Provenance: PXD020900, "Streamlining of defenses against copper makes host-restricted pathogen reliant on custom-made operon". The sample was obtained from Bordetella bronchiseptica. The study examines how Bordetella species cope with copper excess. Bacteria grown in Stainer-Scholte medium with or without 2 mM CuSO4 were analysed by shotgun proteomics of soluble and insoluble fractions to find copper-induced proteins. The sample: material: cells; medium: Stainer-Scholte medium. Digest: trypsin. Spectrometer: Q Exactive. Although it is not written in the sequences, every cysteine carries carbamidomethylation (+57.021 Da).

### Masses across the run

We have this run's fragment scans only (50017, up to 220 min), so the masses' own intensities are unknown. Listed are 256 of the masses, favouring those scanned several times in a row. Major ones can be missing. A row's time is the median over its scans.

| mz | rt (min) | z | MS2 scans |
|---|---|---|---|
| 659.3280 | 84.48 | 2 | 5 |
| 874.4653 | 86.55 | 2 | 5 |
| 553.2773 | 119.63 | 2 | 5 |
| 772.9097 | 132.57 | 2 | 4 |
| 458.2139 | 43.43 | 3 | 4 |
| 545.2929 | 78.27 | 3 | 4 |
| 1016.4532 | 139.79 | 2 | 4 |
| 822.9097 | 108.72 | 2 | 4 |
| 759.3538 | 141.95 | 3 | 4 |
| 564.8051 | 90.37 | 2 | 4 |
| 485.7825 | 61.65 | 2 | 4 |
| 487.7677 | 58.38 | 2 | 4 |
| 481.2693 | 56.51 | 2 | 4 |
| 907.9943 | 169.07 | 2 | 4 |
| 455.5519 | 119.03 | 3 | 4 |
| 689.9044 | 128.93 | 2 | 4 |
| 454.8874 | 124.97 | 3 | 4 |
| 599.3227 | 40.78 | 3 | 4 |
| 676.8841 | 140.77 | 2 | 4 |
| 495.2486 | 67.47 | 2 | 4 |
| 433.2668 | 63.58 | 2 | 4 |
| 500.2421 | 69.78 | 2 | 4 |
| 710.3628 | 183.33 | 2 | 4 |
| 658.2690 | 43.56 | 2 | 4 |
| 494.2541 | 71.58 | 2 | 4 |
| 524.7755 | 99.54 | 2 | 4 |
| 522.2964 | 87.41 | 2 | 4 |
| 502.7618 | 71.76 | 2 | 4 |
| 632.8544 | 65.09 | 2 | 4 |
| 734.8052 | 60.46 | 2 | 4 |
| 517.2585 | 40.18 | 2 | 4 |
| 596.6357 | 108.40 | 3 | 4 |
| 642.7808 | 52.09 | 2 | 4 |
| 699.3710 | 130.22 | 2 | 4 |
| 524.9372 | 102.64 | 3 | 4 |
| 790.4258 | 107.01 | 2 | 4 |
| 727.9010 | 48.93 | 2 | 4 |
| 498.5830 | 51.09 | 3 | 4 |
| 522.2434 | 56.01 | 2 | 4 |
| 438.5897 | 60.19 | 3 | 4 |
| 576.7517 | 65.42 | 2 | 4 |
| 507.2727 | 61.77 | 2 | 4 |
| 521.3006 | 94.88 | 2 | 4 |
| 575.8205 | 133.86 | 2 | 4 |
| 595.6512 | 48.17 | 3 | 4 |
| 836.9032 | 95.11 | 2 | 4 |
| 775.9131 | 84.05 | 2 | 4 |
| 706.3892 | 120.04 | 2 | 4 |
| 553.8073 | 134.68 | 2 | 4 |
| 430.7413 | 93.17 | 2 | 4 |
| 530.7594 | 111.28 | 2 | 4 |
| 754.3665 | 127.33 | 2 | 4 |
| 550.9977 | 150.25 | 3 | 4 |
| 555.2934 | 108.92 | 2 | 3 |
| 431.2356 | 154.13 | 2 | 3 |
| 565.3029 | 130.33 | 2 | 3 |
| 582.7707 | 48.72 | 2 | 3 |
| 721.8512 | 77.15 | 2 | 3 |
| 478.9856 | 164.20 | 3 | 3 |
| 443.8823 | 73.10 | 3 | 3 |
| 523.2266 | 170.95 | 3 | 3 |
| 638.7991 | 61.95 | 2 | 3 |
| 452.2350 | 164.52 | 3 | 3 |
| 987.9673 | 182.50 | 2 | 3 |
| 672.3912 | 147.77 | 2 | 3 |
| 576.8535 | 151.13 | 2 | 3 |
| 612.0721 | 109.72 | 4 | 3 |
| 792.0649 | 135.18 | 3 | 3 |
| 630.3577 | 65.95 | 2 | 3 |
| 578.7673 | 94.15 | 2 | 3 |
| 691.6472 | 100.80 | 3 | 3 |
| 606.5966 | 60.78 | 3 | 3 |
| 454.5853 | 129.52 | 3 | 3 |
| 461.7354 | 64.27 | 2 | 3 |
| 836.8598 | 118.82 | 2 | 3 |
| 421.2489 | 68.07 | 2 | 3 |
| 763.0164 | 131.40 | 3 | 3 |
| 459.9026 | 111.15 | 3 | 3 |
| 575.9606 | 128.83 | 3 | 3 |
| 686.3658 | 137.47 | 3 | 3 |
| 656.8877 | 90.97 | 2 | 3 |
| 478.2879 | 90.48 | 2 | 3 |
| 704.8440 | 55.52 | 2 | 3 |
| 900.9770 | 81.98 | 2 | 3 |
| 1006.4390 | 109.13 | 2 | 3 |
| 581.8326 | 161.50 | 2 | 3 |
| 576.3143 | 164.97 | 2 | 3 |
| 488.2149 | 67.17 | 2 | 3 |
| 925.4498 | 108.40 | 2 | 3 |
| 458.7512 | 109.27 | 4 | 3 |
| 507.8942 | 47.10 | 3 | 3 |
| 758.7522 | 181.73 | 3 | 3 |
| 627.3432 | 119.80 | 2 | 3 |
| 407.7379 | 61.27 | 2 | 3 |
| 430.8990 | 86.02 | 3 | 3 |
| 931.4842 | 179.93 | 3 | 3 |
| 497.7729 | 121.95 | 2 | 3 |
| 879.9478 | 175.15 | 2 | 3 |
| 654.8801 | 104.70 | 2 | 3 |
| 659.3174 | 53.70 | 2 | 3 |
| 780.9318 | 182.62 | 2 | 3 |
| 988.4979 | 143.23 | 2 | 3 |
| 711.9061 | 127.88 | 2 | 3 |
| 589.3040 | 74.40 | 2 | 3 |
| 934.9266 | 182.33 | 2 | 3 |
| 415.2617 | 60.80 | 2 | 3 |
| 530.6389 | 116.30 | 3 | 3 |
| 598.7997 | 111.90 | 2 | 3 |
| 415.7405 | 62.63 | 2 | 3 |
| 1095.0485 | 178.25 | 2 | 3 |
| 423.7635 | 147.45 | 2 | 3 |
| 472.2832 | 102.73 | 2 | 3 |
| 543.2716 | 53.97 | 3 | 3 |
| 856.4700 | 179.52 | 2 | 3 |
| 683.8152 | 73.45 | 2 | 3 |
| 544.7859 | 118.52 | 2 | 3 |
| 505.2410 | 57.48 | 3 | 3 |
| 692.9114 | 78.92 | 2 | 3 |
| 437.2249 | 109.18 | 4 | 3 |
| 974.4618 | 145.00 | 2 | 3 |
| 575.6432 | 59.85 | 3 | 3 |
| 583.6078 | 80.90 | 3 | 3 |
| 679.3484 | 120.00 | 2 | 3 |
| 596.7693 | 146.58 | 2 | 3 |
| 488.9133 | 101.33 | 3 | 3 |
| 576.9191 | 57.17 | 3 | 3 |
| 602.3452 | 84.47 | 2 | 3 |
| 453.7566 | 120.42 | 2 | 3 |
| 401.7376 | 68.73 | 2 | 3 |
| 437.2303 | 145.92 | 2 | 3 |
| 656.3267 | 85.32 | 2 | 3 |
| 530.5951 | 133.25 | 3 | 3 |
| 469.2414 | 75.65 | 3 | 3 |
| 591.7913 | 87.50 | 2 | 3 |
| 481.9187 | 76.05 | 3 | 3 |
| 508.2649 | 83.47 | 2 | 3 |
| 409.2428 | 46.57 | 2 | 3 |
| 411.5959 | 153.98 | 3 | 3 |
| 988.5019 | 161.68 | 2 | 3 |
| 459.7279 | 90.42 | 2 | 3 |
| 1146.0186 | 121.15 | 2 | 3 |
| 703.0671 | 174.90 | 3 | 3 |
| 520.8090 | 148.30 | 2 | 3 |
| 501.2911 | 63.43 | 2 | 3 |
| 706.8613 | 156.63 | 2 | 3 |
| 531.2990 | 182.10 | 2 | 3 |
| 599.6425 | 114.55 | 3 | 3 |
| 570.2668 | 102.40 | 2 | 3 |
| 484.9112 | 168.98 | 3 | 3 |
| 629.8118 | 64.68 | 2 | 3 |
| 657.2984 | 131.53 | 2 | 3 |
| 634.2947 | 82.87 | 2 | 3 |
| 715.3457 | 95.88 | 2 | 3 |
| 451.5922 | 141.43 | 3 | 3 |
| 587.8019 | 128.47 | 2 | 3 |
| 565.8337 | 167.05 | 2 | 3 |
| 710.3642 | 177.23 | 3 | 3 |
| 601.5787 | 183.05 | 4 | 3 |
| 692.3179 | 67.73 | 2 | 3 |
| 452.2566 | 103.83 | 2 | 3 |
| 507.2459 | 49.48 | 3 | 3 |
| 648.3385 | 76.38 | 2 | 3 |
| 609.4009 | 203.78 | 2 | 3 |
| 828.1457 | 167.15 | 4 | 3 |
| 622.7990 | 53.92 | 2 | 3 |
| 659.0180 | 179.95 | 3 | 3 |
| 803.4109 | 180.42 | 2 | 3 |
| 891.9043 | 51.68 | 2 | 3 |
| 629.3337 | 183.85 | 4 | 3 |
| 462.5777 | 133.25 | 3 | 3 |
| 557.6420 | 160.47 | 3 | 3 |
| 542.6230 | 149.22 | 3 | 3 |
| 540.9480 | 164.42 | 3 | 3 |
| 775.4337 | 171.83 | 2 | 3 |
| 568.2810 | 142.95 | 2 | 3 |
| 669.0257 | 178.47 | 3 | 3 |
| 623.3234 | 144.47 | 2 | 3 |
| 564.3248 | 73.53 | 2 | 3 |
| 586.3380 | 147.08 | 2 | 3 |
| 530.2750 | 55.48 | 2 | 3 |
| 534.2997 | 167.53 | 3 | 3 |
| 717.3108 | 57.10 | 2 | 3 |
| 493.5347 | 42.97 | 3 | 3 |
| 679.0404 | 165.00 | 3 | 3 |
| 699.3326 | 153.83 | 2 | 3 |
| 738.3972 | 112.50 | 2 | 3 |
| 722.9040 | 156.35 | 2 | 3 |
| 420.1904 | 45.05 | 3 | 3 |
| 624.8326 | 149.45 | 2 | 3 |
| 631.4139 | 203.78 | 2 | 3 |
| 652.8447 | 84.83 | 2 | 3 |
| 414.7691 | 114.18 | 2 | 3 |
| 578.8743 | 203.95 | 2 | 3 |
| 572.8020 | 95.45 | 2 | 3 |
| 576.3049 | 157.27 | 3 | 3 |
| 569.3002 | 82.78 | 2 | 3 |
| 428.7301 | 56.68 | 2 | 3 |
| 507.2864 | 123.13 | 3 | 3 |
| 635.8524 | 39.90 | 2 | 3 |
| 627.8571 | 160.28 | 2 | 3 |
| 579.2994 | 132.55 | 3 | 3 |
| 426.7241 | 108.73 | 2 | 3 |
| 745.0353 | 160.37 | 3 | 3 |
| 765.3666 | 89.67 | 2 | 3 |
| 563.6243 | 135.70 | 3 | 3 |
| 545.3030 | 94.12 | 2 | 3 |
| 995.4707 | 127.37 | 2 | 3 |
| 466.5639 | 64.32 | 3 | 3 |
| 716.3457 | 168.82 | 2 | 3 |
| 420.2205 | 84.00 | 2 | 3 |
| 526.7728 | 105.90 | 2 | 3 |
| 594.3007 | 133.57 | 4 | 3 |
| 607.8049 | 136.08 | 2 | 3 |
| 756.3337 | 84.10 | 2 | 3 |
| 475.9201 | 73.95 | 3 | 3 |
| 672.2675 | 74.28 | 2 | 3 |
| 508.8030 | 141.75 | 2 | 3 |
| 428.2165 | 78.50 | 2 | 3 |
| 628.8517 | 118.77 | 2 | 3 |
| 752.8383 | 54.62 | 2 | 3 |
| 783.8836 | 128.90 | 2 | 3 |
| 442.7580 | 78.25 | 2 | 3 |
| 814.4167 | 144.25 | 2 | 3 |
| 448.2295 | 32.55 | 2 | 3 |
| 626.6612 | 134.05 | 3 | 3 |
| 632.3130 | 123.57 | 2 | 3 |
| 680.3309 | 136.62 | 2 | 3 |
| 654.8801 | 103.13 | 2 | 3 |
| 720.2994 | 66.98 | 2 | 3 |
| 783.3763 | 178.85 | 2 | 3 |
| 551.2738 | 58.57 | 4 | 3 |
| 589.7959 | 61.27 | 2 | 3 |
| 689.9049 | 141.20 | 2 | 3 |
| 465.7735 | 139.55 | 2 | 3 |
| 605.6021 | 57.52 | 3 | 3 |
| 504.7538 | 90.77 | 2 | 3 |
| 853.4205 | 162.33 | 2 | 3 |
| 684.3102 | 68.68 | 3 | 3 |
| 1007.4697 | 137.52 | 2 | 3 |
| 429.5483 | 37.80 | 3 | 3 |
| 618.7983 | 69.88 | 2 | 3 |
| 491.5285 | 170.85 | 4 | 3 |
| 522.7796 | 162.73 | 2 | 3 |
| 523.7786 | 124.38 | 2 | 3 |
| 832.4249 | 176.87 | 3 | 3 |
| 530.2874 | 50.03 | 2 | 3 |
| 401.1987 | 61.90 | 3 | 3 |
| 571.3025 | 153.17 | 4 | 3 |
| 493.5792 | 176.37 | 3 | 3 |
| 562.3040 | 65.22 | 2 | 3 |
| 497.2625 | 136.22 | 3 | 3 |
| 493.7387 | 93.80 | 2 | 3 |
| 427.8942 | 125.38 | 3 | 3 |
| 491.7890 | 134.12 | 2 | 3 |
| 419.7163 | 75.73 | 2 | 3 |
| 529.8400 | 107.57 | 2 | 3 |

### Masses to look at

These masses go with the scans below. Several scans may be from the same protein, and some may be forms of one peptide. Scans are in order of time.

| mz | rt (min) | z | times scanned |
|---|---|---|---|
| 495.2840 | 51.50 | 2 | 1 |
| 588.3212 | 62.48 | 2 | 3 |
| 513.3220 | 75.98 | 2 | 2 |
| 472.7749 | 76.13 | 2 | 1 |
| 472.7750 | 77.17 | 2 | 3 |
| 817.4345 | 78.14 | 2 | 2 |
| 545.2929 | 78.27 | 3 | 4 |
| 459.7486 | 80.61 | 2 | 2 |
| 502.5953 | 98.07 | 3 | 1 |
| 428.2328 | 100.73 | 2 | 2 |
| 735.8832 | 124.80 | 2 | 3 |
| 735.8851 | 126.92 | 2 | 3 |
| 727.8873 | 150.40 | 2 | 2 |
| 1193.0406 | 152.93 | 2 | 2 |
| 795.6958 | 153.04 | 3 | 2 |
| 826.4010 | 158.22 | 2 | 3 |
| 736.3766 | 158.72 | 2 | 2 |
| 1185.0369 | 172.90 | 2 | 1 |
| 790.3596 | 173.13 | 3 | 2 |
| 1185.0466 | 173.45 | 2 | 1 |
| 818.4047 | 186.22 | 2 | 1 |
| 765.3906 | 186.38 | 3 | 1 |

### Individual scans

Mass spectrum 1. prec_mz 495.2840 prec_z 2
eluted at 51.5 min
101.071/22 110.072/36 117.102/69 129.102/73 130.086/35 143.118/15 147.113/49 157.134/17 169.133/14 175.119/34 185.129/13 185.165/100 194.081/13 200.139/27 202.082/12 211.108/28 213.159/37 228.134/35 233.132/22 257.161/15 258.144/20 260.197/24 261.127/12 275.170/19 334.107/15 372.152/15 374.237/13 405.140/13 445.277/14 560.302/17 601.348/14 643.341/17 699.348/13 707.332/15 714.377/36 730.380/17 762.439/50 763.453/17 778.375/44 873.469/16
Assigned peaks: y1-H2O 129.10 | y7 762.44 | y1 147.11 | b2 228.13 | y1-NH3 130.09 | b2-NH3 211.11 | a2 200.14 | y2 260.20 | imm. Q 101.07 | b7 730.38 | y8-NH3 873.47
Best hit: VQSNSTLLK
Estimated probability: 90%
Not ruled out: none close
Protein: ABC transporter, substrate-binding protein, family 7 (L490_2798, A0ABR4RKG5)

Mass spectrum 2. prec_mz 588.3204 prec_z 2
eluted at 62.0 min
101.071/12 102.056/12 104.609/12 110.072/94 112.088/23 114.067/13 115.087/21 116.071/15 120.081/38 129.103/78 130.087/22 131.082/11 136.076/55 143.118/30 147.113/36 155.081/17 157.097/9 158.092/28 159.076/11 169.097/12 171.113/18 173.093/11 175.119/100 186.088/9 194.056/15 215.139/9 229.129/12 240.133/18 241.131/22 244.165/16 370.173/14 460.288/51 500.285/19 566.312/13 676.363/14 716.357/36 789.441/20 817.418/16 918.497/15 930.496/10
Assigned peaks: y1 175.12 | y4 460.29 | b6 716.36 | y1-NH3 158.09 | imm. R-NH3 112.09 | b2-NH3 241.13 | y7 789.44 | b4 500.29 | b7 817.42 | y8 918.50 | y6 676.36 | b3-NH3 370.17 | y2-NH3 229.13 | imm. E 102.06 | b8 930.50
Best hit: TRELTDTLAR
Estimated probability: 99%
Not ruled out: none close
Protein: ABC transporter, substrate-binding protein, family 7 (L490_2798, A0ABR4RKG5)

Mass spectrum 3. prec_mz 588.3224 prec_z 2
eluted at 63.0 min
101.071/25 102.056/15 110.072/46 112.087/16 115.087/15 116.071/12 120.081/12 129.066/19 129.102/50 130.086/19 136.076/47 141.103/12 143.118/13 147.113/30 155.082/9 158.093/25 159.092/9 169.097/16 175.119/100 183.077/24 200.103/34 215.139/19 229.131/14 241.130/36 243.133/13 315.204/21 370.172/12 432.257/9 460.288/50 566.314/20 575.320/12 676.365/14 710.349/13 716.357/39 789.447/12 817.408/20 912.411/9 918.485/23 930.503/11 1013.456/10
The same precursor as scan 2. Shared peaks include that scan's b6, b7, b8, y1, y4, y6, y7 and y8.
Assigned peaks: y1 175.12 | y4 460.29 | b6 716.36 | b2-NH3 241.13 | y1-NH3 158.09 | y8 918.49 | b7 817.41 | internal-LT 215.14 | imm. R-NH3 112.09 | imm. E 102.06 | y2-NH3 229.13 | y6 676.37 | internal-EL 243.13 | b3-NH3 370.17 | y7 789.45 | y5 575.32 | b8 930.50
Best hit: TRELTDTLAR
Estimated probability: 99%
Not ruled out: none close
Protein: ABC transporter, substrate-binding protein, family 7 (L490_2798, A0ABR4RKG5)

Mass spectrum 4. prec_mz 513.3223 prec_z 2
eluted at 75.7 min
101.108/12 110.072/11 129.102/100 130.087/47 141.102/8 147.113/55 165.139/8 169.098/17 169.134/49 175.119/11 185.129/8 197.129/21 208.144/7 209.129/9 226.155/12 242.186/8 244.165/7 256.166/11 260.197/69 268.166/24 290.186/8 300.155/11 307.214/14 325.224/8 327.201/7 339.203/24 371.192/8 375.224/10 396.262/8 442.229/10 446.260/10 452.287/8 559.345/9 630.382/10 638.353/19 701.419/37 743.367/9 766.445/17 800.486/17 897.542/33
Assigned peaks: y1-H2O 129.10 | y2 260.20 | y1 147.11 | internal-PV-CO 169.13 | y1-NH3 130.09 | y7 701.42 | y9 897.54 | internal-PVAA 339.20 | internal-PVA 268.17 | internal-PV 197.13 | b8 766.45 | y8 800.49 | b3-H2O 307.21 | b2 226.16 | a1 101.11 | internal-LAD 300.16 | internal-AAL 256.17 | y6 630.38 | y4 446.26 | y3 375.22 | y5 559.35 | b2-NH3 209.13 | internal-ALAD 371.19 | internal-PVAAL 452.29 | y2-H2O 242.19 | b3 325.22 | internal-AL 185.13 | b4 396.26 | b2-H2O 208.14 | internal-AALA 327.20
Best hit: KPVAALADLK
Estimated probability: 99%
Not ruled out: none close
Protein: ABC transporter, substrate-binding protein, family 7 (L490_2798, A0ABR4RKG5)

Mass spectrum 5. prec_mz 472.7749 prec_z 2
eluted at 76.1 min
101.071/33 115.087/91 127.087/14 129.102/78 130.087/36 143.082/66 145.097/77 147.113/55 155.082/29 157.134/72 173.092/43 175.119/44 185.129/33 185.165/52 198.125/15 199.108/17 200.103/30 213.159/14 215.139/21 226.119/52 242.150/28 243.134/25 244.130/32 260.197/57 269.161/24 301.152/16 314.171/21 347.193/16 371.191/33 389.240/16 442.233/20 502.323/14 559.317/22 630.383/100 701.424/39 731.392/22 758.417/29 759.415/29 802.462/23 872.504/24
Assigned peaks: y6 630.38 | a2 115.09 | y1-H2O 129.10 | b2 143.08 | y2 260.20 | y1 147.11 | b3-H2O 226.12 | y7 701.42 | y1-NH3 130.09 | internal-GALE 371.19 | b3 244.13 | internal-AGA 200.10 | internal-GAL 242.15 | y8 802.46 | internal-ALE 314.17 | internal-ATAG 301.15 | y3 389.24 | y4 502.32
Best hit: AATAGALEIK
Estimated probability: 99%
Not ruled out: none close
Protein: ABC transporter, substrate-binding protein, family 7 (L490_2798, A0ABR4RKG5)

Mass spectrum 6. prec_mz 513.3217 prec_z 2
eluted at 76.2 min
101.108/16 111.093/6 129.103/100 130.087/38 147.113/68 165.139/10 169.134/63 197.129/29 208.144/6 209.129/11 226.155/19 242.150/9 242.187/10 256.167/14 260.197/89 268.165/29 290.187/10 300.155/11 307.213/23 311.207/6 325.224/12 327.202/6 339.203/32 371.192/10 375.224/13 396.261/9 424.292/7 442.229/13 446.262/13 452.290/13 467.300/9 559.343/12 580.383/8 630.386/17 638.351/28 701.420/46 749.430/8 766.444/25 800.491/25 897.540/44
Same precursor as scan 4. The peaks in common include scan 4's y2, y3, y4, y5, y6, y7, y8 and y9.
Assigned peaks: y1-H2O 129.10 | y2 260.20 | y1 147.11 | internal-PV-CO 169.13 | y7 701.42 | y9 897.54 | y1-NH3 130.09 | internal-PVAA 339.20 | internal-PVA 268.17 | internal-PV 197.13 | b8 766.44 | y8 800.49 | b3-H2O 307.21 | b2 226.16 | y6 630.39 | a1 101.11 | internal-AAL 256.17 | y3 375.22 | y4 446.26 | internal-PVAAL 452.29 | b3 325.22 | y5 559.34 | internal-LAD 300.16 | b2-NH3 209.13 | y2-H2O 242.19 | internal-ALAD 371.19 | b4 396.26 | internal-VAA 242.15 | b5 467.30 | b6 580.38 | internal-AALA 327.20 | b2-H2O 208.14
Best hit: KPVAALADLK
Estimated probability: 99%
Not ruled out: none close
Protein: ABC transporter, substrate-binding protein, family 7 (L490_2798, A0ABR4RKG5)

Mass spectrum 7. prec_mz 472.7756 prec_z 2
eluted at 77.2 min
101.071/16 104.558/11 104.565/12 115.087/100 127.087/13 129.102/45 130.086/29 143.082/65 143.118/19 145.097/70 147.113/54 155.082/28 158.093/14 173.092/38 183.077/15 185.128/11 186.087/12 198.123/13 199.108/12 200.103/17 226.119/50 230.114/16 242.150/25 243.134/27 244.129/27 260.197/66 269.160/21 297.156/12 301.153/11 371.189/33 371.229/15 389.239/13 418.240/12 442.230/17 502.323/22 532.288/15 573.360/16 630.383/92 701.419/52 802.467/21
The same precursor as scan 5. Recurring here: scan 5's b3, y1, y2, y3, y4, y6, y7 and y8.
Assigned peaks: a2 115.09 | y6 630.38 | internal-AT-CO 145.10 | y2 260.20 | b2 143.08 | y1 147.11 | y7 701.42 | b3-H2O 226.12 | y1-H2O 129.10 | internal-AT 173.09 | y1-NH3 130.09 | internal-AT-H2O 155.08 | b3 244.13 | internal-LE 243.13 | internal-GAL 242.15 | y4 502.32 | y8 802.47 | internal-AGA 200.10 | internal-TAG 230.11 | y5 573.36 | y3-H2O 371.23 | y3 389.24 | b4-H2O 297.16 | internal-AL 185.13 | internal-ATAG 301.15
Best hit: AATAGALEIK
Estimated probability: 99%
Not ruled out: none close
Protein: ABC transporter, substrate-binding protein, family 7 (L490_2798, A0ABR4RKG5)

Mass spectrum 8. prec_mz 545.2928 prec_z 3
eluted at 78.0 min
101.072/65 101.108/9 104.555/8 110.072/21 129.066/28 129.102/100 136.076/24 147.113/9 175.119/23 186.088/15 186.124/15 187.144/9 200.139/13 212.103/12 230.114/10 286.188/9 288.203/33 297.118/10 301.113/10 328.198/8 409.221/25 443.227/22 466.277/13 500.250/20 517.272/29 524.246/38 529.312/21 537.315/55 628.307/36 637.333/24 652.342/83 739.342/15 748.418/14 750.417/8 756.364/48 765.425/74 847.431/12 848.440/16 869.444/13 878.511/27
Assigned peaks: y1-H2O 129.10 | y5 652.34 | y6 765.43 | imm. Q 101.07 | y4 537.32 | b8 756.36 | b7 628.31 | internal-AG 129.07 | y7 878.51 | imm. Y 136.08 | b5 443.23 | b6 500.25 | b8-NH3 739.34 | internal-GQ 186.09 | b9 869.44 | y3 466.28 | b2 200.14 | internal-DGQ 301.11 | y2-NH3 286.19 | y1 147.11 | a1 101.11 | b4 328.20
Best hit: KAGADGQQLLDAYRK
Estimated probability: 99%
Not ruled out: none close
Protein: ABC transporter, substrate-binding protein, family 7 (L490_2798, A0ABR4RKG5)

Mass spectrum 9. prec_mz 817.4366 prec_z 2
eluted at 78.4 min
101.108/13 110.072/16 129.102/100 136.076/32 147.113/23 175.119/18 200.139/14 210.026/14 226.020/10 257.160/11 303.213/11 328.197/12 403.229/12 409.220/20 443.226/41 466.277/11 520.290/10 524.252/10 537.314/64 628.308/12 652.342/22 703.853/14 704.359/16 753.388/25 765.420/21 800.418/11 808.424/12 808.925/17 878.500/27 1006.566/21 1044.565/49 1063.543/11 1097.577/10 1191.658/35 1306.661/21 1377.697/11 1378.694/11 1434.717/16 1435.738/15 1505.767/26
The same neutral mass as scan 8, at another charge and at about the same time. Shared peaks include scan 8's b5, b7, y1, y3, y4, y5, y6 and y7.
Assigned peaks: y1-H2O 129.10 | y4 537.31 | b5 443.23 | y10 1191.66 | imm. Y 136.08 | y7 878.50 | y14 1505.77 | y14++ 753.39 | y1 147.11 | y5 652.34 | y11 1306.66 | y8 1006.57 | y6 765.42 | precursor-NH3++ 808.93 | y13 1434.72 | b2 200.14 | a1 101.11 | precursor-H2O++ 808.42 | b7 628.31 | b4 328.20 | y12 13C 1378.69 | y3 466.28 | y2 303.21 | y12 1377.70 | b3 257.16 | y4-NH3 520.29 | b11 1097.58
Best hit: KAGADGQQLLDAYRK
Estimated probability: 99%
Not ruled out: none close
Protein: ABC transporter, substrate-binding protein, family 7 (L490_2798, A0ABR4RKG5)

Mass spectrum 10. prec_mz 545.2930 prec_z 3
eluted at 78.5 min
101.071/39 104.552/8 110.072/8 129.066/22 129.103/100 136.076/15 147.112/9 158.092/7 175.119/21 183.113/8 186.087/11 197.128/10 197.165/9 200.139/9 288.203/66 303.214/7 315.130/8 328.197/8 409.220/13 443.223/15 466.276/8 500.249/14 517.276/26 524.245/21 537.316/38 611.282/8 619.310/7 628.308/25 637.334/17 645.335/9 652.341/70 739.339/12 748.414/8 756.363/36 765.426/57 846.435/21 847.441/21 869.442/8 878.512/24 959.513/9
The same precursor as scan 8. The peaks in common include that scan's b8, b9, y1, y3, y4, y5, y6 and y7.
Assigned peaks: y1-H2O 129.10 | y5 652.34 | y6 765.43 | imm. Q 101.07 | y4 537.32 | b8 756.36 | b7 628.31 | y7 878.51 | internal-AG 129.07 | imm. Y 136.08 | b5 443.22 | b6 500.25 | b8-NH3 739.34 | internal-GQ 186.09 | y11-NH3++ 645.34 | b2 200.14 | y1 147.11 | b7-NH3 611.28 | b2-NH3 183.11 | b9 869.44 | y3 466.28 | internal-AGAD 315.13 | b4 328.20 | y2 303.21 | internal-GQ-CO 158.09
Best hit: KAGADGQQLLDAYRK
Estimated probability: 99%
Not ruled out: none close
Protein: ABC transporter, substrate-binding protein, family 7 (L490_2798, A0ABR4RKG5)

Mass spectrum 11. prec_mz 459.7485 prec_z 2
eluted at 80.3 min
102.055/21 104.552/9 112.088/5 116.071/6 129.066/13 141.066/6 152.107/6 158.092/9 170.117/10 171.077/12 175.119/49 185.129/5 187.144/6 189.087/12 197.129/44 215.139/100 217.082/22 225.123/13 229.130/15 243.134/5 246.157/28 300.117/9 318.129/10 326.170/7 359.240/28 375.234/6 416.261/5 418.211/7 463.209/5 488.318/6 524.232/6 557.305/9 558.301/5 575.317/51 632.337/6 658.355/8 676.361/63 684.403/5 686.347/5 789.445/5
Relative to scan 2, the neutral mass is about 257.14 Da lighter. Recurring here: that scan's y1, y6 and y7. Moved by the same mass: scan 2's b4 to 243.13 (b2 here).
Assigned peaks: a2 215.14 | y6 676.36 | y5 575.32 | y1 175.12 | y3 359.24 | y2 246.16 | internal-TD 217.08 | a1 102.06 | y2-NH3 229.13 | b2-H2O 225.12 | internal-TD-CO 189.09 | internal-TDT 318.13 | y5-H2O 557.31 | internal-TDT-H2O 300.12 | y1-NH3 158.09 | y6-H2O 658.36 | b3-H2O 326.17 | imm. R-NH3 112.09 | b2 243.13 | y7 789.45 | internal-LA 185.13
Best hit: ELTDTLAR
Estimated probability: 99%
Not ruled out: none close
Protein: ABC transporter, substrate-binding protein, family 7 (L490_2798, A0ABR4RKG5)

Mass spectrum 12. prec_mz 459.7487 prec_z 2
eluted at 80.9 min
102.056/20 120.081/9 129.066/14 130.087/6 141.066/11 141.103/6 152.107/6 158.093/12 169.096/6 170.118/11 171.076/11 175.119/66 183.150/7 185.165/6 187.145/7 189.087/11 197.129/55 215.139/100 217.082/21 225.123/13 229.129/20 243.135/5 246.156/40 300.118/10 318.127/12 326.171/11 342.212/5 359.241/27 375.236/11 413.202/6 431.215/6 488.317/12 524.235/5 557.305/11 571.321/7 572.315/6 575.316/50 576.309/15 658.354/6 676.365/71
Same precursor as scan 11. The peaks in common include scan 11's b2, y1, y2, y3, y5 and y6.
Assigned peaks: a2 215.14 | y6 676.37 | y1 175.12 | y5 575.32 | y2 246.16 | y3 359.24 | internal-TD 217.08 | y2-NH3 229.13 | a1 102.06 | b2-H2O 225.12 | y1-NH3 158.09 | internal-TD-CO 189.09 | b3-H2O 326.17 | y5-H2O 557.31 | y6-H2O 658.35 | internal-LTDT 431.22 | y3-NH3 342.21 | b2 243.14
Best hit: ELTDTLAR
Estimated probability: 99%
Not ruled out: none close
Protein: ABC transporter, substrate-binding protein, family 7 (L490_2798, A0ABR4RKG5)

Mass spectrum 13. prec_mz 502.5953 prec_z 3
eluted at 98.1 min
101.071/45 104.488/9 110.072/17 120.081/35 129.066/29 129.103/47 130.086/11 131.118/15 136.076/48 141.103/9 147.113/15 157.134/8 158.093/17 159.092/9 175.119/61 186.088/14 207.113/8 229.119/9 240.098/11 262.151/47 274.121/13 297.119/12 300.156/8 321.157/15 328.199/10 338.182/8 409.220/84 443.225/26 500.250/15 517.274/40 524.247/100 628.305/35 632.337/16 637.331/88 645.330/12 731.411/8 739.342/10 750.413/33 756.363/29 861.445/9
Against scan 8, this peptide measures about 128.09 Da lighter. Shared peaks include that scan's b4, b5, b6, b7 and b8. Shifted by that mass: that scan's y3 to 338.18 (y2 here), y4 to 409.22 (y3 here), y5 to 524.25 (y4 here), y6 to 637.33 (y5 here), y7 to 750.41 (y6 here).
Assigned peaks: y4 524.25 | y5 637.33 | y3 409.22 | y1 175.12 | imm. Y 136.08 | imm. Q 101.07 | b7 628.31 | y6 750.41 | b8 756.36 | internal-AG 129.07 | b5 443.23 | y1-NH3 158.09 | b6 500.25 | y2-NH3 321.16 | internal-GQ 186.09 | b4 328.20 | b8-NH3 739.34 | internal-LD 229.12 | y7-NH3 861.45 | y2 338.18 | internal-LDA 300.16
Best hit: KAGADGQQLLDAYR
Estimated probability: 99%
Not ruled out: none close
Protein: ABC transporter, substrate-binding protein, family 7 (L490_2798, A0ABR4RKG5)

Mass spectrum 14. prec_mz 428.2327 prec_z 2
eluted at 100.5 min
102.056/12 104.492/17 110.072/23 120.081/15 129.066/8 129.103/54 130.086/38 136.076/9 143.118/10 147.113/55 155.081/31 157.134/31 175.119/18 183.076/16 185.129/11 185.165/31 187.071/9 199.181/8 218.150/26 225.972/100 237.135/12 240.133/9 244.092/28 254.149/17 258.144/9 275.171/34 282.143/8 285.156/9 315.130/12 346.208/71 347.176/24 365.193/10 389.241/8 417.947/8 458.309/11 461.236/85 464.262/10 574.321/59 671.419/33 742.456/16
Assigned peaks: y5 461.24 | y4 346.21 | y6 574.32 | y1 147.11 | y1-H2O 129.10 | y1-NH3 130.09 | y3 275.17 | a2 155.08 | internal-DAG 244.09 | y2 218.15 | a3 254.15 | b2 183.08 | internal-DAGA 315.13 | y3-NH3 258.14 | internal-DA 187.07 | internal-AG 129.07 | b3 282.14
Best hit: [-17.0265]-QAVLDAGAK
Estimated probability: 99%
Not ruled out: none close
Protein: ABC transporter, substrate-binding protein, family 7 (L490_2798, A0ABR4RKG5)

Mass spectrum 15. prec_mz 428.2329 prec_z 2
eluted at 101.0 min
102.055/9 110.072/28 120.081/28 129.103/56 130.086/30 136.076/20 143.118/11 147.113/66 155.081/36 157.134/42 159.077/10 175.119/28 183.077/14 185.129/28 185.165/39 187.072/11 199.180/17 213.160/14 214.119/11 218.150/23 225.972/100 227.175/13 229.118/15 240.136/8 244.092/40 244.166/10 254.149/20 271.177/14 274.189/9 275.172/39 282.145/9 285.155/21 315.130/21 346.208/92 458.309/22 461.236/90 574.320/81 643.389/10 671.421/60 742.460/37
Same precursor as scan 14. The peaks in common include that scan's b2, b3, y1, y2, y3, y4, y5 and y6.
Assigned peaks: y4 346.21 | y5 461.24 | y6 574.32 | y1 147.11 | y1-H2O 129.10 | internal-DAG 244.09 | y3 275.17 | internal-VL-CO 185.17 | a2 155.08 | y1-NH3 130.09 | y2 218.15 | internal-DAGA 315.13 | a3 254.15 | internal-LD 229.12 | b2 183.08 | internal-VL 213.16 | internal-DA 187.07 | internal-DA-CO 159.08 | b3 282.15
Best hit: [-17.0265]-QAVLDAGAK
Estimated probability: 99%
Not ruled out: none close
Protein: ABC transporter, substrate-binding protein, family 7 (L490_2798, A0ABR4RKG5)

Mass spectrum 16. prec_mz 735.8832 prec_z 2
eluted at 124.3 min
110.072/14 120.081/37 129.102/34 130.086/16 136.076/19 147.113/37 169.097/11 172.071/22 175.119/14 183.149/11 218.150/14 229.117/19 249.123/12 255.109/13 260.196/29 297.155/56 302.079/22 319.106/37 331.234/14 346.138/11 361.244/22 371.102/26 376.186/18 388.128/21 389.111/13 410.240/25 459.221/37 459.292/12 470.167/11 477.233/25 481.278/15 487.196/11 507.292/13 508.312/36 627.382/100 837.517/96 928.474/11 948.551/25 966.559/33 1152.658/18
Assigned peaks: y6 627.38 | y8 837.52 | internal-PAQ 297.16 | b3 319.11 | y1 147.11 | y1-H2O 129.10 | y9 966.56 | y9-H2O 948.55 | internal-LPAQ 410.24 | b2 172.07 | b3-NH3 302.08 | b4-H2O 388.13 | internal-VE 229.12 | y11 1152.66 | y1-NH3 130.09 | internal-PAQLA 481.28 | y2 218.15 | y3 331.23 | b4-NH3 389.11 | b3-CH4SO 255.11 | internal-PLPAQ 507.29 | y4 459.29 | b5-H2O 487.20 | internal-PA 169.10
Best hit: NGM[+15.9949]SVEPLPAQLAK
Estimated probability: 99%
Not ruled out: none close
Protein: ABC transporter, substrate-binding protein, family 7 (L490_2798, A0ABR4RKG5)

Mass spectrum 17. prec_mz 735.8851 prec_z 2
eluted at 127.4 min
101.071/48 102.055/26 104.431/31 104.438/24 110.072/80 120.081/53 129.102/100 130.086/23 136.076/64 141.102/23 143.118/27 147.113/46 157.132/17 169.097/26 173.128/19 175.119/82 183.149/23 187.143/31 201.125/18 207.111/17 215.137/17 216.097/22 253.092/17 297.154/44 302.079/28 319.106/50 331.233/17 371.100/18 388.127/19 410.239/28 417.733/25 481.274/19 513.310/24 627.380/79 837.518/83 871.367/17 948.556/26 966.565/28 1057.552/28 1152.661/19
The same precursor as scan 16, but 3 min later. Shared peaks include scan 16's b3, y1, y3, y6, y8, y9 and y11.
Assigned peaks: y1-H2O 129.10 | y8 837.52 | y6 627.38 | b3 319.11 | imm. Q 101.07 | y1 147.11 | internal-PAQ 297.15 | b3-NH3 302.08 | internal-LPAQ 410.24 | y9 966.57 | y9-H2O 948.56 | imm. E 102.06 | y1-NH3 130.09 | b4-H2O 388.13 | y11 1152.66 | internal-PAQLA 481.27 | y2-NH3 201.13 | y3 331.23
Best hit: NGM[+15.9949]SVEPLPAQLAK
Estimated probability: 90%
Not ruled out: none close
Protein: ABC transporter, substrate-binding protein, family 7 (L490_2798, A0ABR4RKG5)

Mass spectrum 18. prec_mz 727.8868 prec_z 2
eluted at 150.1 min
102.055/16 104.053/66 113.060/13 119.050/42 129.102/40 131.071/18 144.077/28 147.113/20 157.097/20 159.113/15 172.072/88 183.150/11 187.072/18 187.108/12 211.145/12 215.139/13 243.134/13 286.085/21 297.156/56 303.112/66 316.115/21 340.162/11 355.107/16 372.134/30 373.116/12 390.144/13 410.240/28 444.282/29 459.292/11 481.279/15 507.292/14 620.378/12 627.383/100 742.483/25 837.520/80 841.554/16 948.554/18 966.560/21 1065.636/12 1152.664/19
Against scan 16, this peptide measures about 15.99 Da lighter. Recurring here: that scan's b2, y1, y4, y6, y8, y9 and y11. Shifted by that mass: that scan's b3 to 303.11.
Assigned peaks: y6 627.38 | b2 172.07 | y8 837.52 | b3 303.11 | imm. M 104.05 | internal-PAQ 297.16 | y1-H2O 129.10 | b4-H2O 372.13 | internal-LPAQ 410.24 | a2 144.08 | b3-NH3 286.09 | y9 966.56 | y1 147.11 | y11 1152.66 | y9-H2O 948.55 | imm. E 102.06 | internal-PAQLA 481.28 | internal-SV-CO 159.11 | internal-PLPAQ 507.29 | b4 390.14 | internal-SV 187.11 | b4-NH3 373.12 | internal-PLPAQL 620.38 | internal-PL 211.15 | y10 1065.64 | internal-PL-CO 183.15 | y4 459.29
Best hit: NGMSVEPLPAQLAK
Estimated probability: 99%
Not ruled out: none close
Protein: ABC transporter, substrate-binding protein, family 7 (L490_2798, A0ABR4RKG5)

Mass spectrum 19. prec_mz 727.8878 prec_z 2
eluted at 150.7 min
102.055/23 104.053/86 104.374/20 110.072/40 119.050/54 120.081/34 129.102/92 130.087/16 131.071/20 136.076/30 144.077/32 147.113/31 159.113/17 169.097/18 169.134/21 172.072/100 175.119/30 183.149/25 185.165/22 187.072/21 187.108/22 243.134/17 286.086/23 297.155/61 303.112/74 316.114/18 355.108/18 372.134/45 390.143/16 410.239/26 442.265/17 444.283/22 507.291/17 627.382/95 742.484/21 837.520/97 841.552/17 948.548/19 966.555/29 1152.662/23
The same precursor as scan 18. The peaks in common include scan 18's b2, b3, b4, y1, y6, y8, y9 and y11.
Assigned peaks: b2 172.07 | y8 837.52 | y6 627.38 | y1-H2O 129.10 | imm. M 104.05 | b3 303.11 | internal-PAQ 297.16 | b4-H2O 372.13 | a2 144.08 | y1 147.11 | y9 966.56 | internal-LPAQ 410.24 | y11 1152.66 | imm. E 102.06 | b3-NH3 286.09 | internal-SV 187.11 | y9-H2O 948.55 | internal-PA 169.10 | y4-NH3 442.27 | internal-PLPAQ 507.29 | internal-SV-CO 159.11 | y1-NH3 130.09 | b4 390.14
Best hit: NGMSVEPLPAQLAK
Estimated probability: 99%
Not ruled out: none close
Protein: ABC transporter, substrate-binding protein, family 7 (L490_2798, A0ABR4RKG5)

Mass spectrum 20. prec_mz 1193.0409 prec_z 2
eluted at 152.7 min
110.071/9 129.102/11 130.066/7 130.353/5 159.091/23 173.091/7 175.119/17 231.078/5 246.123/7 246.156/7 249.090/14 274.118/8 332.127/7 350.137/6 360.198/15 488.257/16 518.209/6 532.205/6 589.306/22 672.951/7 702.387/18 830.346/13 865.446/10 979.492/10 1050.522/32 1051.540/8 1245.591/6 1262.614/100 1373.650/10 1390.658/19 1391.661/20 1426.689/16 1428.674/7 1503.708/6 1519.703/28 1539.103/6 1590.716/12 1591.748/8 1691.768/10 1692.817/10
Assigned peaks: y11 1262.61 | y9 1050.52 | y13 1519.70 | imm. W 159.09 | y5 589.31 | y12 13C 1391.66 | y12 1390.66 | y6 702.39 | y1 175.12 | y4 488.26 | y3 360.20 | internal-TM[+15.9949] 249.09 | y12-NH3 1373.65 | y15 1691.77 | y8 979.49 | y7 865.45 | internal-SW 274.12 | b2 173.09 | internal-TM[+15.9949]T-H2O 332.13 | y2 246.16 | internal-SW-CO 246.12 | internal-TM[+15.9949]T 350.14 | y11-NH3 1245.59 | internal-TM[+15.9949]-H2O 231.08
Best hit: ATSWTM[+15.9949]TAEQPDANYLTQNAR
Estimated probability: 98%
Not ruled out: none close
Protein: ABC transporter, substrate-binding protein, family 7 (L490_2798, A0ABR4RKG5)

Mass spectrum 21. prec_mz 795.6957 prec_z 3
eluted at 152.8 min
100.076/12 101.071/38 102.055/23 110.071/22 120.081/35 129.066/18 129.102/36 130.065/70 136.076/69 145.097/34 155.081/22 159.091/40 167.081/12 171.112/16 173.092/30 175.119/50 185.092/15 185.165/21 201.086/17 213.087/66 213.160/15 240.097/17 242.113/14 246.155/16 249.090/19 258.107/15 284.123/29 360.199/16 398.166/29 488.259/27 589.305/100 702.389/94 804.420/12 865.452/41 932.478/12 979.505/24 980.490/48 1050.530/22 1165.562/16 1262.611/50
The same neutral mass as scan 20, in a different charge state and at about the same time. Recurring here: scan 20's y2, y3, y4, y5, y6, y7, y9 and y11.
Assigned peaks: y5 589.31 | y6 702.39 | imm. Y 136.08 | internal-PD 213.09 | y1 175.12 | y11 1262.61 | y7 865.45 | imm. W 159.09 | imm. Q 101.07 | a2 145.10 | b2 173.09 | internal-PDAN 398.17 | internal-PDA 284.12 | y4 488.26 | imm. E 102.06 | y9 1050.53 | b2-H2O 155.08 | internal-TM[+15.9949] 249.09 | internal-EQ-H2O 240.10 | internal-AE 201.09 | y2 246.16 | y3 360.20 | y10 1165.56 | internal-PD-CO 185.09 | internal-EQ 258.11 | b3-H2O 242.11
Best hit: ATSWTM[+15.9949]TAEQPDANYLTQNAR
Estimated probability: 98%
Not ruled out: none close
Protein: ABC transporter, substrate-binding protein, family 7 (L490_2798, A0ABR4RKG5)

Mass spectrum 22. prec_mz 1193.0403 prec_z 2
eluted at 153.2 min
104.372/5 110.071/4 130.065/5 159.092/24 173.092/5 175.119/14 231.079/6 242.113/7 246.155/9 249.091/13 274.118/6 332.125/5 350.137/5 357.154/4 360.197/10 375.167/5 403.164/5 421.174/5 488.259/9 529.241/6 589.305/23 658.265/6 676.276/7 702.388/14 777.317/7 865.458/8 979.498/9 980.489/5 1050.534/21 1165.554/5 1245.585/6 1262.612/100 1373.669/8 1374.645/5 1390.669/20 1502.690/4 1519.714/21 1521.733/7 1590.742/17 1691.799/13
The same neutral mass as scan 21, in a different charge state and at about the same time. The peaks in common include scan 21's y3, y4, y5, y6, y7, y9, y10 and y11.
Assigned peaks: y11 1262.61 | imm. W 159.09 | y5 589.31 | y13 1519.71 | y9 1050.53 | y12 1390.67 | y14 1590.74 | y6 702.39 | y1 175.12 | internal-TM[+15.9949] 249.09 | y15 1691.80 | y3 360.20 | y4 488.26 | y8 979.50 | y2 246.16 | y7 865.46 | b7-H2O 777.32 | b3-H2O 242.11 | b6-H2O 676.28 | internal-TM[+15.9949]-H2O 231.08 | y11-NH3 1245.59 | internal-SW 274.12 | b5-H2O 529.24 | internal-TM[+15.9949]T-H2O 332.13 | b2 173.09 | internal-TSW 375.17 | internal-TM[+15.9949]TA 421.17 | internal-TM[+15.9949]T 350.14 | y10 1165.55 | y13-NH3 1502.69 | internal-TSW-H2O 357.15
Best hit: ATSWTM[+15.9949]TAEQPDANYLTQNAR
Estimated probability: 99%
Not ruled out: none close
Protein: ABC transporter, substrate-binding protein, family 7 (L490_2798, A0ABR4RKG5)

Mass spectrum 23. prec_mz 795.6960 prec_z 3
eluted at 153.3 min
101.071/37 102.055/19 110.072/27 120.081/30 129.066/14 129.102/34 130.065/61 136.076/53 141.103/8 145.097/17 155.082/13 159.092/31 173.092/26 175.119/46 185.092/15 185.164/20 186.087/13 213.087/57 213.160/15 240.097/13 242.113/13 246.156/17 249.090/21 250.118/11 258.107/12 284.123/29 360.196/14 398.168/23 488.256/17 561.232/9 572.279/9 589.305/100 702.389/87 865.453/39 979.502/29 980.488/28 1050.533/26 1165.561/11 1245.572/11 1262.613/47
The same neutral mass as scan 22, at another charge and at about the same time. The peaks in common include that scan's y4, y5, y6, y7, y8, y9, y10 and y11.
Assigned peaks: y5 589.31 | y6 702.39 | internal-PD 213.09 | imm. Y 136.08 | y11 1262.61 | y1 175.12 | y7 865.45 | imm. Q 101.07 | imm. W 159.09 | internal-PDA 284.12 | y8 979.50 | b2 173.09 | y9 1050.53 | internal-PDAN 398.17 | internal-TM[+15.9949] 249.09 | imm. E 102.06 | y2 246.16 | y4 488.26 | a2 145.10 | internal-PD-CO 185.09 | y3 360.20 | internal-EQ-H2O 240.10 | b2-H2O 155.08 | internal-AN 186.09 | b3-H2O 242.11 | internal-EQ 258.11 | y10 1165.56 | internal-PDANY 561.23 | y5-NH3 572.28
Best hit: ATSWTM[+15.9949]TAEQPDANYLTQNAR
Estimated probability: 98%
Not ruled out: none close
Protein: ABC transporter, substrate-binding protein, family 7 (L490_2798, A0ABR4RKG5)

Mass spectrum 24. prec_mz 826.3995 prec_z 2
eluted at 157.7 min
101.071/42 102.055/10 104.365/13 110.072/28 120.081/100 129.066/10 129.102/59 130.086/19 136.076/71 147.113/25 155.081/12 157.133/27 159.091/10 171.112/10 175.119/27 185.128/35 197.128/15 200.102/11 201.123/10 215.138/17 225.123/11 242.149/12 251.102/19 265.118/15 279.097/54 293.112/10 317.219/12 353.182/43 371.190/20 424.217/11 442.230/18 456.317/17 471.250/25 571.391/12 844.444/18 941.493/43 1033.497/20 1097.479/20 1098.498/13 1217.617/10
Assigned peaks: y1-H2O 129.10 | b3-H2O 353.18 | imm. Q 101.07 | y1 147.11 | y10-CH4SO 1033.50 | b3 371.19 | y10 1097.48 | y1-NH3 130.09 | b4 442.23 | a2 215.14 | internal-AIG 242.15 | b2-H2O 225.12 | b4-H2O 424.22 | a1 102.06 | y12-CH4SO 1217.62 | imm. W 159.09
Best hit: ELQAIGATM[+15.9949]VSDWSK
Estimated probability: 90%
Not ruled out: none close
Protein: ABC transporter, substrate-binding protein, family 7 (L490_2798, A0ABR4RKG5)

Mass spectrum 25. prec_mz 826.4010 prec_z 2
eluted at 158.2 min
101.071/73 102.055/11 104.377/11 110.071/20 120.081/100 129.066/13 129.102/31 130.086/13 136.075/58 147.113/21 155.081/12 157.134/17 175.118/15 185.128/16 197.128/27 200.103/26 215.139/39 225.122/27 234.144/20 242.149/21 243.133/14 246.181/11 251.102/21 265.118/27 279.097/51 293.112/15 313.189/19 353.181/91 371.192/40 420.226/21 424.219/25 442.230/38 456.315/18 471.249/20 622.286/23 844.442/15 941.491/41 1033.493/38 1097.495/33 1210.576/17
Same precursor as scan 24. The peaks in common include scan 24's b3, b4, y1 and y10.
Assigned peaks: b3-H2O 353.18 | imm. Q 101.07 | b3 371.19 | a2 215.14 | b4 442.23 | y10-CH4SO 1033.49 | y10 1097.50 | y1-H2O 129.10 | b2-H2O 225.12 | b4-H2O 424.22 | y5 622.29 | y1 147.11 | y3 420.23 | internal-AIG 242.15 | y2 234.14 | internal-LQA 313.19 | y11 1210.58 | b2 243.13 | y1-NH3 130.09 | a1 102.06
Best hit: ELQAIGATM[+15.9949]VSDWSK
Estimated probability: 99%
Not ruled out: none close
Protein: ABC transporter, substrate-binding protein, family 7 (L490_2798, A0ABR4RKG5)

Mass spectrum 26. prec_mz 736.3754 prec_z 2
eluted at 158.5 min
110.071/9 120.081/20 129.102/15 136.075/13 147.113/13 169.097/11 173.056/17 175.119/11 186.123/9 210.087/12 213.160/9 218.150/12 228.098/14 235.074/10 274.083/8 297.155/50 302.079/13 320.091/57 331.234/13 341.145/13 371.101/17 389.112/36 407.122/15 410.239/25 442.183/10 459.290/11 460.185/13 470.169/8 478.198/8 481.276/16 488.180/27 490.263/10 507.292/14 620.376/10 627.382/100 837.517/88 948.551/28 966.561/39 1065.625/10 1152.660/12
Against scan 17, this peptide measures about 0.98 Da heavier. Recurring here: that scan's y1, y3, y6, y8, y9 and y11. Moved by the same mass: that scan's b3 to 320.09.
Assigned peaks: y6 627.38 | y8 837.52 | b3 320.09 | internal-PAQ 297.16 | y9 966.56 | b4-H2O 389.11 | y9-H2O 948.55 | b5-H2O 488.18 | internal-LPAQ 410.24 | b2 173.06 | internal-PAQLA 481.28 | b4 407.12 | y1-H2O 129.10 | internal-PLPAQ 507.29 | b3-H2O 302.08 | y3 331.23 | y1 147.11 | y11 1152.66 | y2 218.15 | internal-PA 169.10 | y4 459.29 | y10 1065.63 | internal-PLPAQL 620.38 | internal-M[+15.9949]S 235.07
Best hit: N[+0.9840]GM[+15.9949]SVEPLPAQLAK
Estimated probability: 98%
Not ruled out: none close
Protein: ABC transporter, substrate-binding protein, family 7 (L490_2798, A0ABR4RKG5)

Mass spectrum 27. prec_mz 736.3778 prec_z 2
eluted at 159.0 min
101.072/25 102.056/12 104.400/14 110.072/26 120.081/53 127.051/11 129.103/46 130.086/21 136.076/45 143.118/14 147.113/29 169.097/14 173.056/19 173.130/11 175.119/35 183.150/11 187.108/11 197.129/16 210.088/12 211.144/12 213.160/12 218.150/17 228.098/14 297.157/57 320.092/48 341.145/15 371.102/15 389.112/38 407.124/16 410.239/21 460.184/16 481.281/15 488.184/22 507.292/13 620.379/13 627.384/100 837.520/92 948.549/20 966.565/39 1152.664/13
Same precursor as scan 26. Shared peaks include scan 26's b3, b4, y1, y2, y6, y8, y9 and y11.
Assigned peaks: y6 627.38 | y8 837.52 | internal-PAQ 297.16 | b3 320.09 | y1-H2O 129.10 | y9 966.57 | b4-H2O 389.11 | y1 147.11 | imm. Q 101.07 | b5-H2O 488.18 | internal-LPAQ 410.24 | y1-NH3 130.09 | y9-H2O 948.55 | b2 173.06 | y2 218.15 | b4 407.12 | internal-PAQLA 481.28 | internal-PA 169.10 | internal-PLPAQL 620.38 | internal-PLPAQ 507.29 | y11 1152.66 | imm. E 102.06 | internal-PL 211.14 | internal-PL-CO 183.15 | internal-SV 187.11
Best hit: N[+0.9840]GM[+15.9949]SVEPLPAQLAK
Estimated probability: 98%
Not ruled out: none close
Protein: ABC transporter, substrate-binding protein, family 7 (L490_2798, A0ABR4RKG5)

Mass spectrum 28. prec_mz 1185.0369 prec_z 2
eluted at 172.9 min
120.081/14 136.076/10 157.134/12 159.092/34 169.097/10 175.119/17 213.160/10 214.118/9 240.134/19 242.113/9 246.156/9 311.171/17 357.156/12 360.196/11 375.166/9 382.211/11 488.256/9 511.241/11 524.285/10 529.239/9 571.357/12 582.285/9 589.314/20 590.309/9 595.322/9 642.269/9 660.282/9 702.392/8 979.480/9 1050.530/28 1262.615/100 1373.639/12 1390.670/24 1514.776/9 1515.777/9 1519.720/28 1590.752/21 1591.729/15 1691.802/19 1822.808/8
Compared with scan 21, the neutral mass is about 16.01 Da lighter. Shared peaks include scan 21's y1, y2, y3, y4, y5, y6, y9 and y11.
Assigned peaks: y11 1262.62 | imm. W 159.09 | y13 1519.72 | y9 1050.53 | y12 1390.67 | y14 1590.75 | y5 589.31 | y15 1691.80 | y1 175.12 | y12-NH3 1373.64 | internal-TSW-H2O 357.16 | y3 360.20 | imm. Y 136.08 | y4 488.26 | internal-TSW 375.17 | b6-H2O 660.28 | y8 979.48 | b5-H2O 529.24 | y2 246.16 | b3-H2O 242.11 | y16 1822.81 | y6 702.39
Best hit: ATSWTMTAEQPDANYLTQNAR
Estimated probability: 99%
Not ruled out: none close
Protein: ABC transporter, substrate-binding protein, family 7 (L490_2798, A0ABR4RKG5)

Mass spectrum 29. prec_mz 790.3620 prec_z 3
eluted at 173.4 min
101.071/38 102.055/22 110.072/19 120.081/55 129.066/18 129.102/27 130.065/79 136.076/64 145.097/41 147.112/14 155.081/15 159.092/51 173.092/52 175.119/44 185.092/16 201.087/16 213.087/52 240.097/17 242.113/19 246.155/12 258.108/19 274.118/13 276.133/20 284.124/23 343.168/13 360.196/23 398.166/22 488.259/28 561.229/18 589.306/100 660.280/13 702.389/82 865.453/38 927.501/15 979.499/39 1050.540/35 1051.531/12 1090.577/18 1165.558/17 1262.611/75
The same neutral mass as scan 28, at another charge and at about the same time. Shared peaks include scan 28's y2, y3, y4, y5, y6, y8, y9 and y11.
Assigned peaks: y5 589.31 | y6 702.39 | y11 1262.61 | imm. Y 136.08 | b2 173.09 | internal-PD 213.09 | imm. W 159.09 | y1 175.12 | a2 145.10 | y8 979.50 | imm. Q 101.07 | y7 865.45 | y9 1050.54 | y4 488.26 | internal-PDA 284.12 | y3 360.20 | internal-PDAN 398.17 | imm. E 102.06 | b3-H2O 242.11 | internal-EQ 258.11 | internal-PDANY 561.23 | internal-EQ-H2O 240.10 | y10 1165.56 | internal-PD-CO 185.09 | internal-AE 201.09 | b2-H2O 155.08 | b6-H2O 660.28 | internal-SW 274.12 | y3-NH3 343.17 | y2 246.16
Best hit: ATSWTMTAEQPDANYLTQNAR
Estimated probability: 99%
Not ruled out: none close
Protein: ABC transporter, substrate-binding protein, family 7 (L490_2798, A0ABR4RKG5)

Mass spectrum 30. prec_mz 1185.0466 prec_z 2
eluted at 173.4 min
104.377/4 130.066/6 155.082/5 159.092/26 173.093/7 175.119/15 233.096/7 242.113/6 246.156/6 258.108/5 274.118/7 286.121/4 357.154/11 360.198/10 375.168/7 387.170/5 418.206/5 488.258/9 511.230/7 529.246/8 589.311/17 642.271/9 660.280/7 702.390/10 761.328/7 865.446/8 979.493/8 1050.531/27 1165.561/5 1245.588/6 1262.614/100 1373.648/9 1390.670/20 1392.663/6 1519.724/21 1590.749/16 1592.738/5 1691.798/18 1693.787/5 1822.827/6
The same neutral mass as scan 29, at another charge and at about the same time. Shared peaks include scan 29's y4, y5, y6, y7, y8, y9, y10 and y11.
Assigned peaks: y11 1262.61 | y9 1050.53 | imm. W 159.09 | y13 1519.72 | y12 1390.67 | y15 1691.80 | y5 589.31 | y14 1590.75 | y1 175.12 | internal-TSW-H2O 357.15 | y6 702.39 | y3 360.20 | y4 488.26 | y12-NH3 1373.65 | b5-H2O 529.25 | y8 979.49 | y7 865.45 | b2 173.09 | b6-H2O 660.28 | internal-SW 274.12 | internal-TM 233.10 | internal-TSW 375.17 | b7-H2O 761.33 | y2 246.16 | y16 1822.83 | y11-NH3 1245.59 | b3-H2O 242.11 | b2-H2O 155.08 | internal-EQ 258.11 | y10 1165.56
Best hit: ATSWTMTAEQPDANYLTQNAR
Estimated probability: 99%
Not ruled out: none close
Protein: ABC transporter, substrate-binding protein, family 7 (L490_2798, A0ABR4RKG5)

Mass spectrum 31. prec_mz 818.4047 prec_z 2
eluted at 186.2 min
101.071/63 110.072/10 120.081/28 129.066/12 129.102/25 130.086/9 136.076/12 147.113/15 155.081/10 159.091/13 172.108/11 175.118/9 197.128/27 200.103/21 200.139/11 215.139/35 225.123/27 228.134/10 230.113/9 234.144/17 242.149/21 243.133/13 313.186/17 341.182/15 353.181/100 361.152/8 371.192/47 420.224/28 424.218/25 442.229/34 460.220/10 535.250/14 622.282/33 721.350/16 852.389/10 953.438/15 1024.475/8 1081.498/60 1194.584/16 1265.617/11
Compared with scan 24, the neutral mass is about 15.99 Da lighter. Recurring here: scan 24's b3, b4 and y1. Shifted by that mass: that scan's y10 to 1081.50.
Assigned peaks: b3-H2O 353.18 | imm. Q 101.07 | y10 1081.50 | b3 371.19 | a2 215.14 | b4 442.23 | y5 622.28 | y3 420.22 | b2-H2O 225.12 | b4-H2O 424.22 | y1-H2O 129.10 | internal-QA 200.10 | internal-LQ 242.15 | y2 234.14 | internal-LQA 313.19 | y11 1194.58 | y6 721.35 | y1 147.11 | y8 953.44 | y4 535.25 | imm. W 159.09 | b2 243.13 | internal-GA 129.07 | internal-QA-CO 172.11 | y12 1265.62 | y7 852.39 | internal-GAT 230.11 | y1-NH3 130.09 | y9 1024.48 | internal-GATM 361.15
Best hit: ELQAIGATMVSDWSK
Estimated probability: 99%
Not ruled out: none close
Protein: ABC transporter, substrate-binding protein, family 7 (L490_2798, A0ABR4RKG5)

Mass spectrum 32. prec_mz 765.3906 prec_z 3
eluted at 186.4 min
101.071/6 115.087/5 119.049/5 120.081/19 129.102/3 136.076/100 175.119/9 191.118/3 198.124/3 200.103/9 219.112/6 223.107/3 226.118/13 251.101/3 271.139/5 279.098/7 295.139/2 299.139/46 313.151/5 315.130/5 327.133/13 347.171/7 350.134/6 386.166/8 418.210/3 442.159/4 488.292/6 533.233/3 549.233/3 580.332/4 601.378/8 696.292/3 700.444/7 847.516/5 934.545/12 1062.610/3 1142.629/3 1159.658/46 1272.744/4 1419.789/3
Assigned peaks: imm. Y 136.08 | y10 1159.66 | a2 299.14 | imm. F 120.08 | internal-PQ 226.12 | b2 327.13 | y8 934.55 | internal-AQ 200.10 | y1 175.12 | y5 601.38 | internal-DAQA 386.17 | internal-YD 279.10 | y6 700.44 | internal-QAF 347.17 | y4 488.29 | internal-AF 219.11 | internal-YDA 350.13 | imm. Q 101.07 | internal-AQA 271.14 | internal-DAQ 315.13 | y7 847.52 | internal-PQS 313.15 | y10++ 580.33 | y11 1272.74 | internal-YYD 442.16 | y10-NH3 1142.63 | internal-AF-CO 191.12 | internal-PQ-CO 198.12 | y9 1062.61 | internal-YD-CO 251.10 | internal-AQAF 418.21 | internal-PQS-H2O 295.14
Best hit: YYYDAQAFIPQSFVIANKR
Estimated probability: 99%
Not ruled out: none close
Protein: ABC transporter, substrate-binding protein, family 7 (L490_2798, A0ABR4RKG5)

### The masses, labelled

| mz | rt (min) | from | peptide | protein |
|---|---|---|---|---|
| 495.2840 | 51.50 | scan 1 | VQSNSTLLK | ABC transporter, substrate-binding protein, family 7 (A0ABR4RKG5) |
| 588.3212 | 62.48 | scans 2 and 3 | TRELTDTLAR | ABC transporter, substrate-binding protein, family 7 (A0ABR4RKG5) |
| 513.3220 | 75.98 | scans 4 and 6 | KPVAALADLK | ABC transporter, substrate-binding protein, family 7 (A0ABR4RKG5) |
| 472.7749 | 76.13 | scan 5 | AATAGALEIK | ABC transporter, substrate-binding protein, family 7 (A0ABR4RKG5) |
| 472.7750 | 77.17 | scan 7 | AATAGALEIK | ABC transporter, substrate-binding protein, family 7 (A0ABR4RKG5) |
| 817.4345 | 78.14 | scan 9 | KAGADGQQLLDAYRK | ABC transporter, substrate-binding protein, family 7 (A0ABR4RKG5) |
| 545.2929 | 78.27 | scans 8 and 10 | KAGADGQQLLDAYRK | ABC transporter, substrate-binding protein, family 7 (A0ABR4RKG5) |
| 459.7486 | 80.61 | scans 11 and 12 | ELTDTLAR | ABC transporter, substrate-binding protein, family 7 (A0ABR4RKG5) |
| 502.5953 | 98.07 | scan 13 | KAGADGQQLLDAYR | ABC transporter, substrate-binding protein, family 7 (A0ABR4RKG5) |
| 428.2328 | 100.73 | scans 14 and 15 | [-17.0265]-QAVLDAGAK | ABC transporter, substrate-binding protein, family 7 (A0ABR4RKG5) |
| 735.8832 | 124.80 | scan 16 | NGM[+15.9949]SVEPLPAQLAK | ABC transporter, substrate-binding protein, family 7 (A0ABR4RKG5) |
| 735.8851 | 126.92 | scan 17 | NGM[+15.9949]SVEPLPAQLAK | ABC transporter, substrate-binding protein, family 7 (A0ABR4RKG5) |
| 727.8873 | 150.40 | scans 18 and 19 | NGMSVEPLPAQLAK | ABC transporter, substrate-binding protein, family 7 (A0ABR4RKG5) |
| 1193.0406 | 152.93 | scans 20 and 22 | ATSWTM[+15.9949]TAEQPDANYLTQNAR | ABC transporter, substrate-binding protein, family 7 (A0ABR4RKG5) |
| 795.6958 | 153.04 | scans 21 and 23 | ATSWTM[+15.9949]TAEQPDANYLTQNAR | ABC transporter, substrate-binding protein, family 7 (A0ABR4RKG5) |
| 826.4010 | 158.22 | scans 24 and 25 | ELQAIGATM[+15.9949]VSDWSK | ABC transporter, substrate-binding protein, family 7 (A0ABR4RKG5) |
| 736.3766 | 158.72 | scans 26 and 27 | N[+0.9840]GM[+15.9949]SVEPLPAQLAK | ABC transporter, substrate-binding protein, family 7 (A0ABR4RKG5) |
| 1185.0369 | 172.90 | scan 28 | ATSWTMTAEQPDANYLTQNAR | ABC transporter, substrate-binding protein, family 7 (A0ABR4RKG5) |
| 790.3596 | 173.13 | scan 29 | ATSWTMTAEQPDANYLTQNAR | ABC transporter, substrate-binding protein, family 7 (A0ABR4RKG5) |
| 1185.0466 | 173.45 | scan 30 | ATSWTMTAEQPDANYLTQNAR | ABC transporter, substrate-binding protein, family 7 (A0ABR4RKG5) |
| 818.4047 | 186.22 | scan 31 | ELQAIGATMVSDWSK | ABC transporter, substrate-binding protein, family 7 (A0ABR4RKG5) |
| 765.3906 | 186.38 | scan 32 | YYYDAQAFIPQSFVIANKR | ABC transporter, substrate-binding protein, family 7 (A0ABR4RKG5) |

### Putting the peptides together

- Scans 1, 2, 3, 4, 5, 6, 7, 8, 9, 10, 11, 12, 13, 14, 15, 16, 17, 18, 19, 20, 21, 22, 23, 24, 25, 26, 27, 28, 29, 30, 31 and 32: 12 peptides of ABC transporter, substrate-binding protein, family 7 (L490_2798, A0ABR4RKG5). These scans cover residues 21-41, 49-67, 149-158, 218-236, 247-255 and 268-321 of its 321 residues.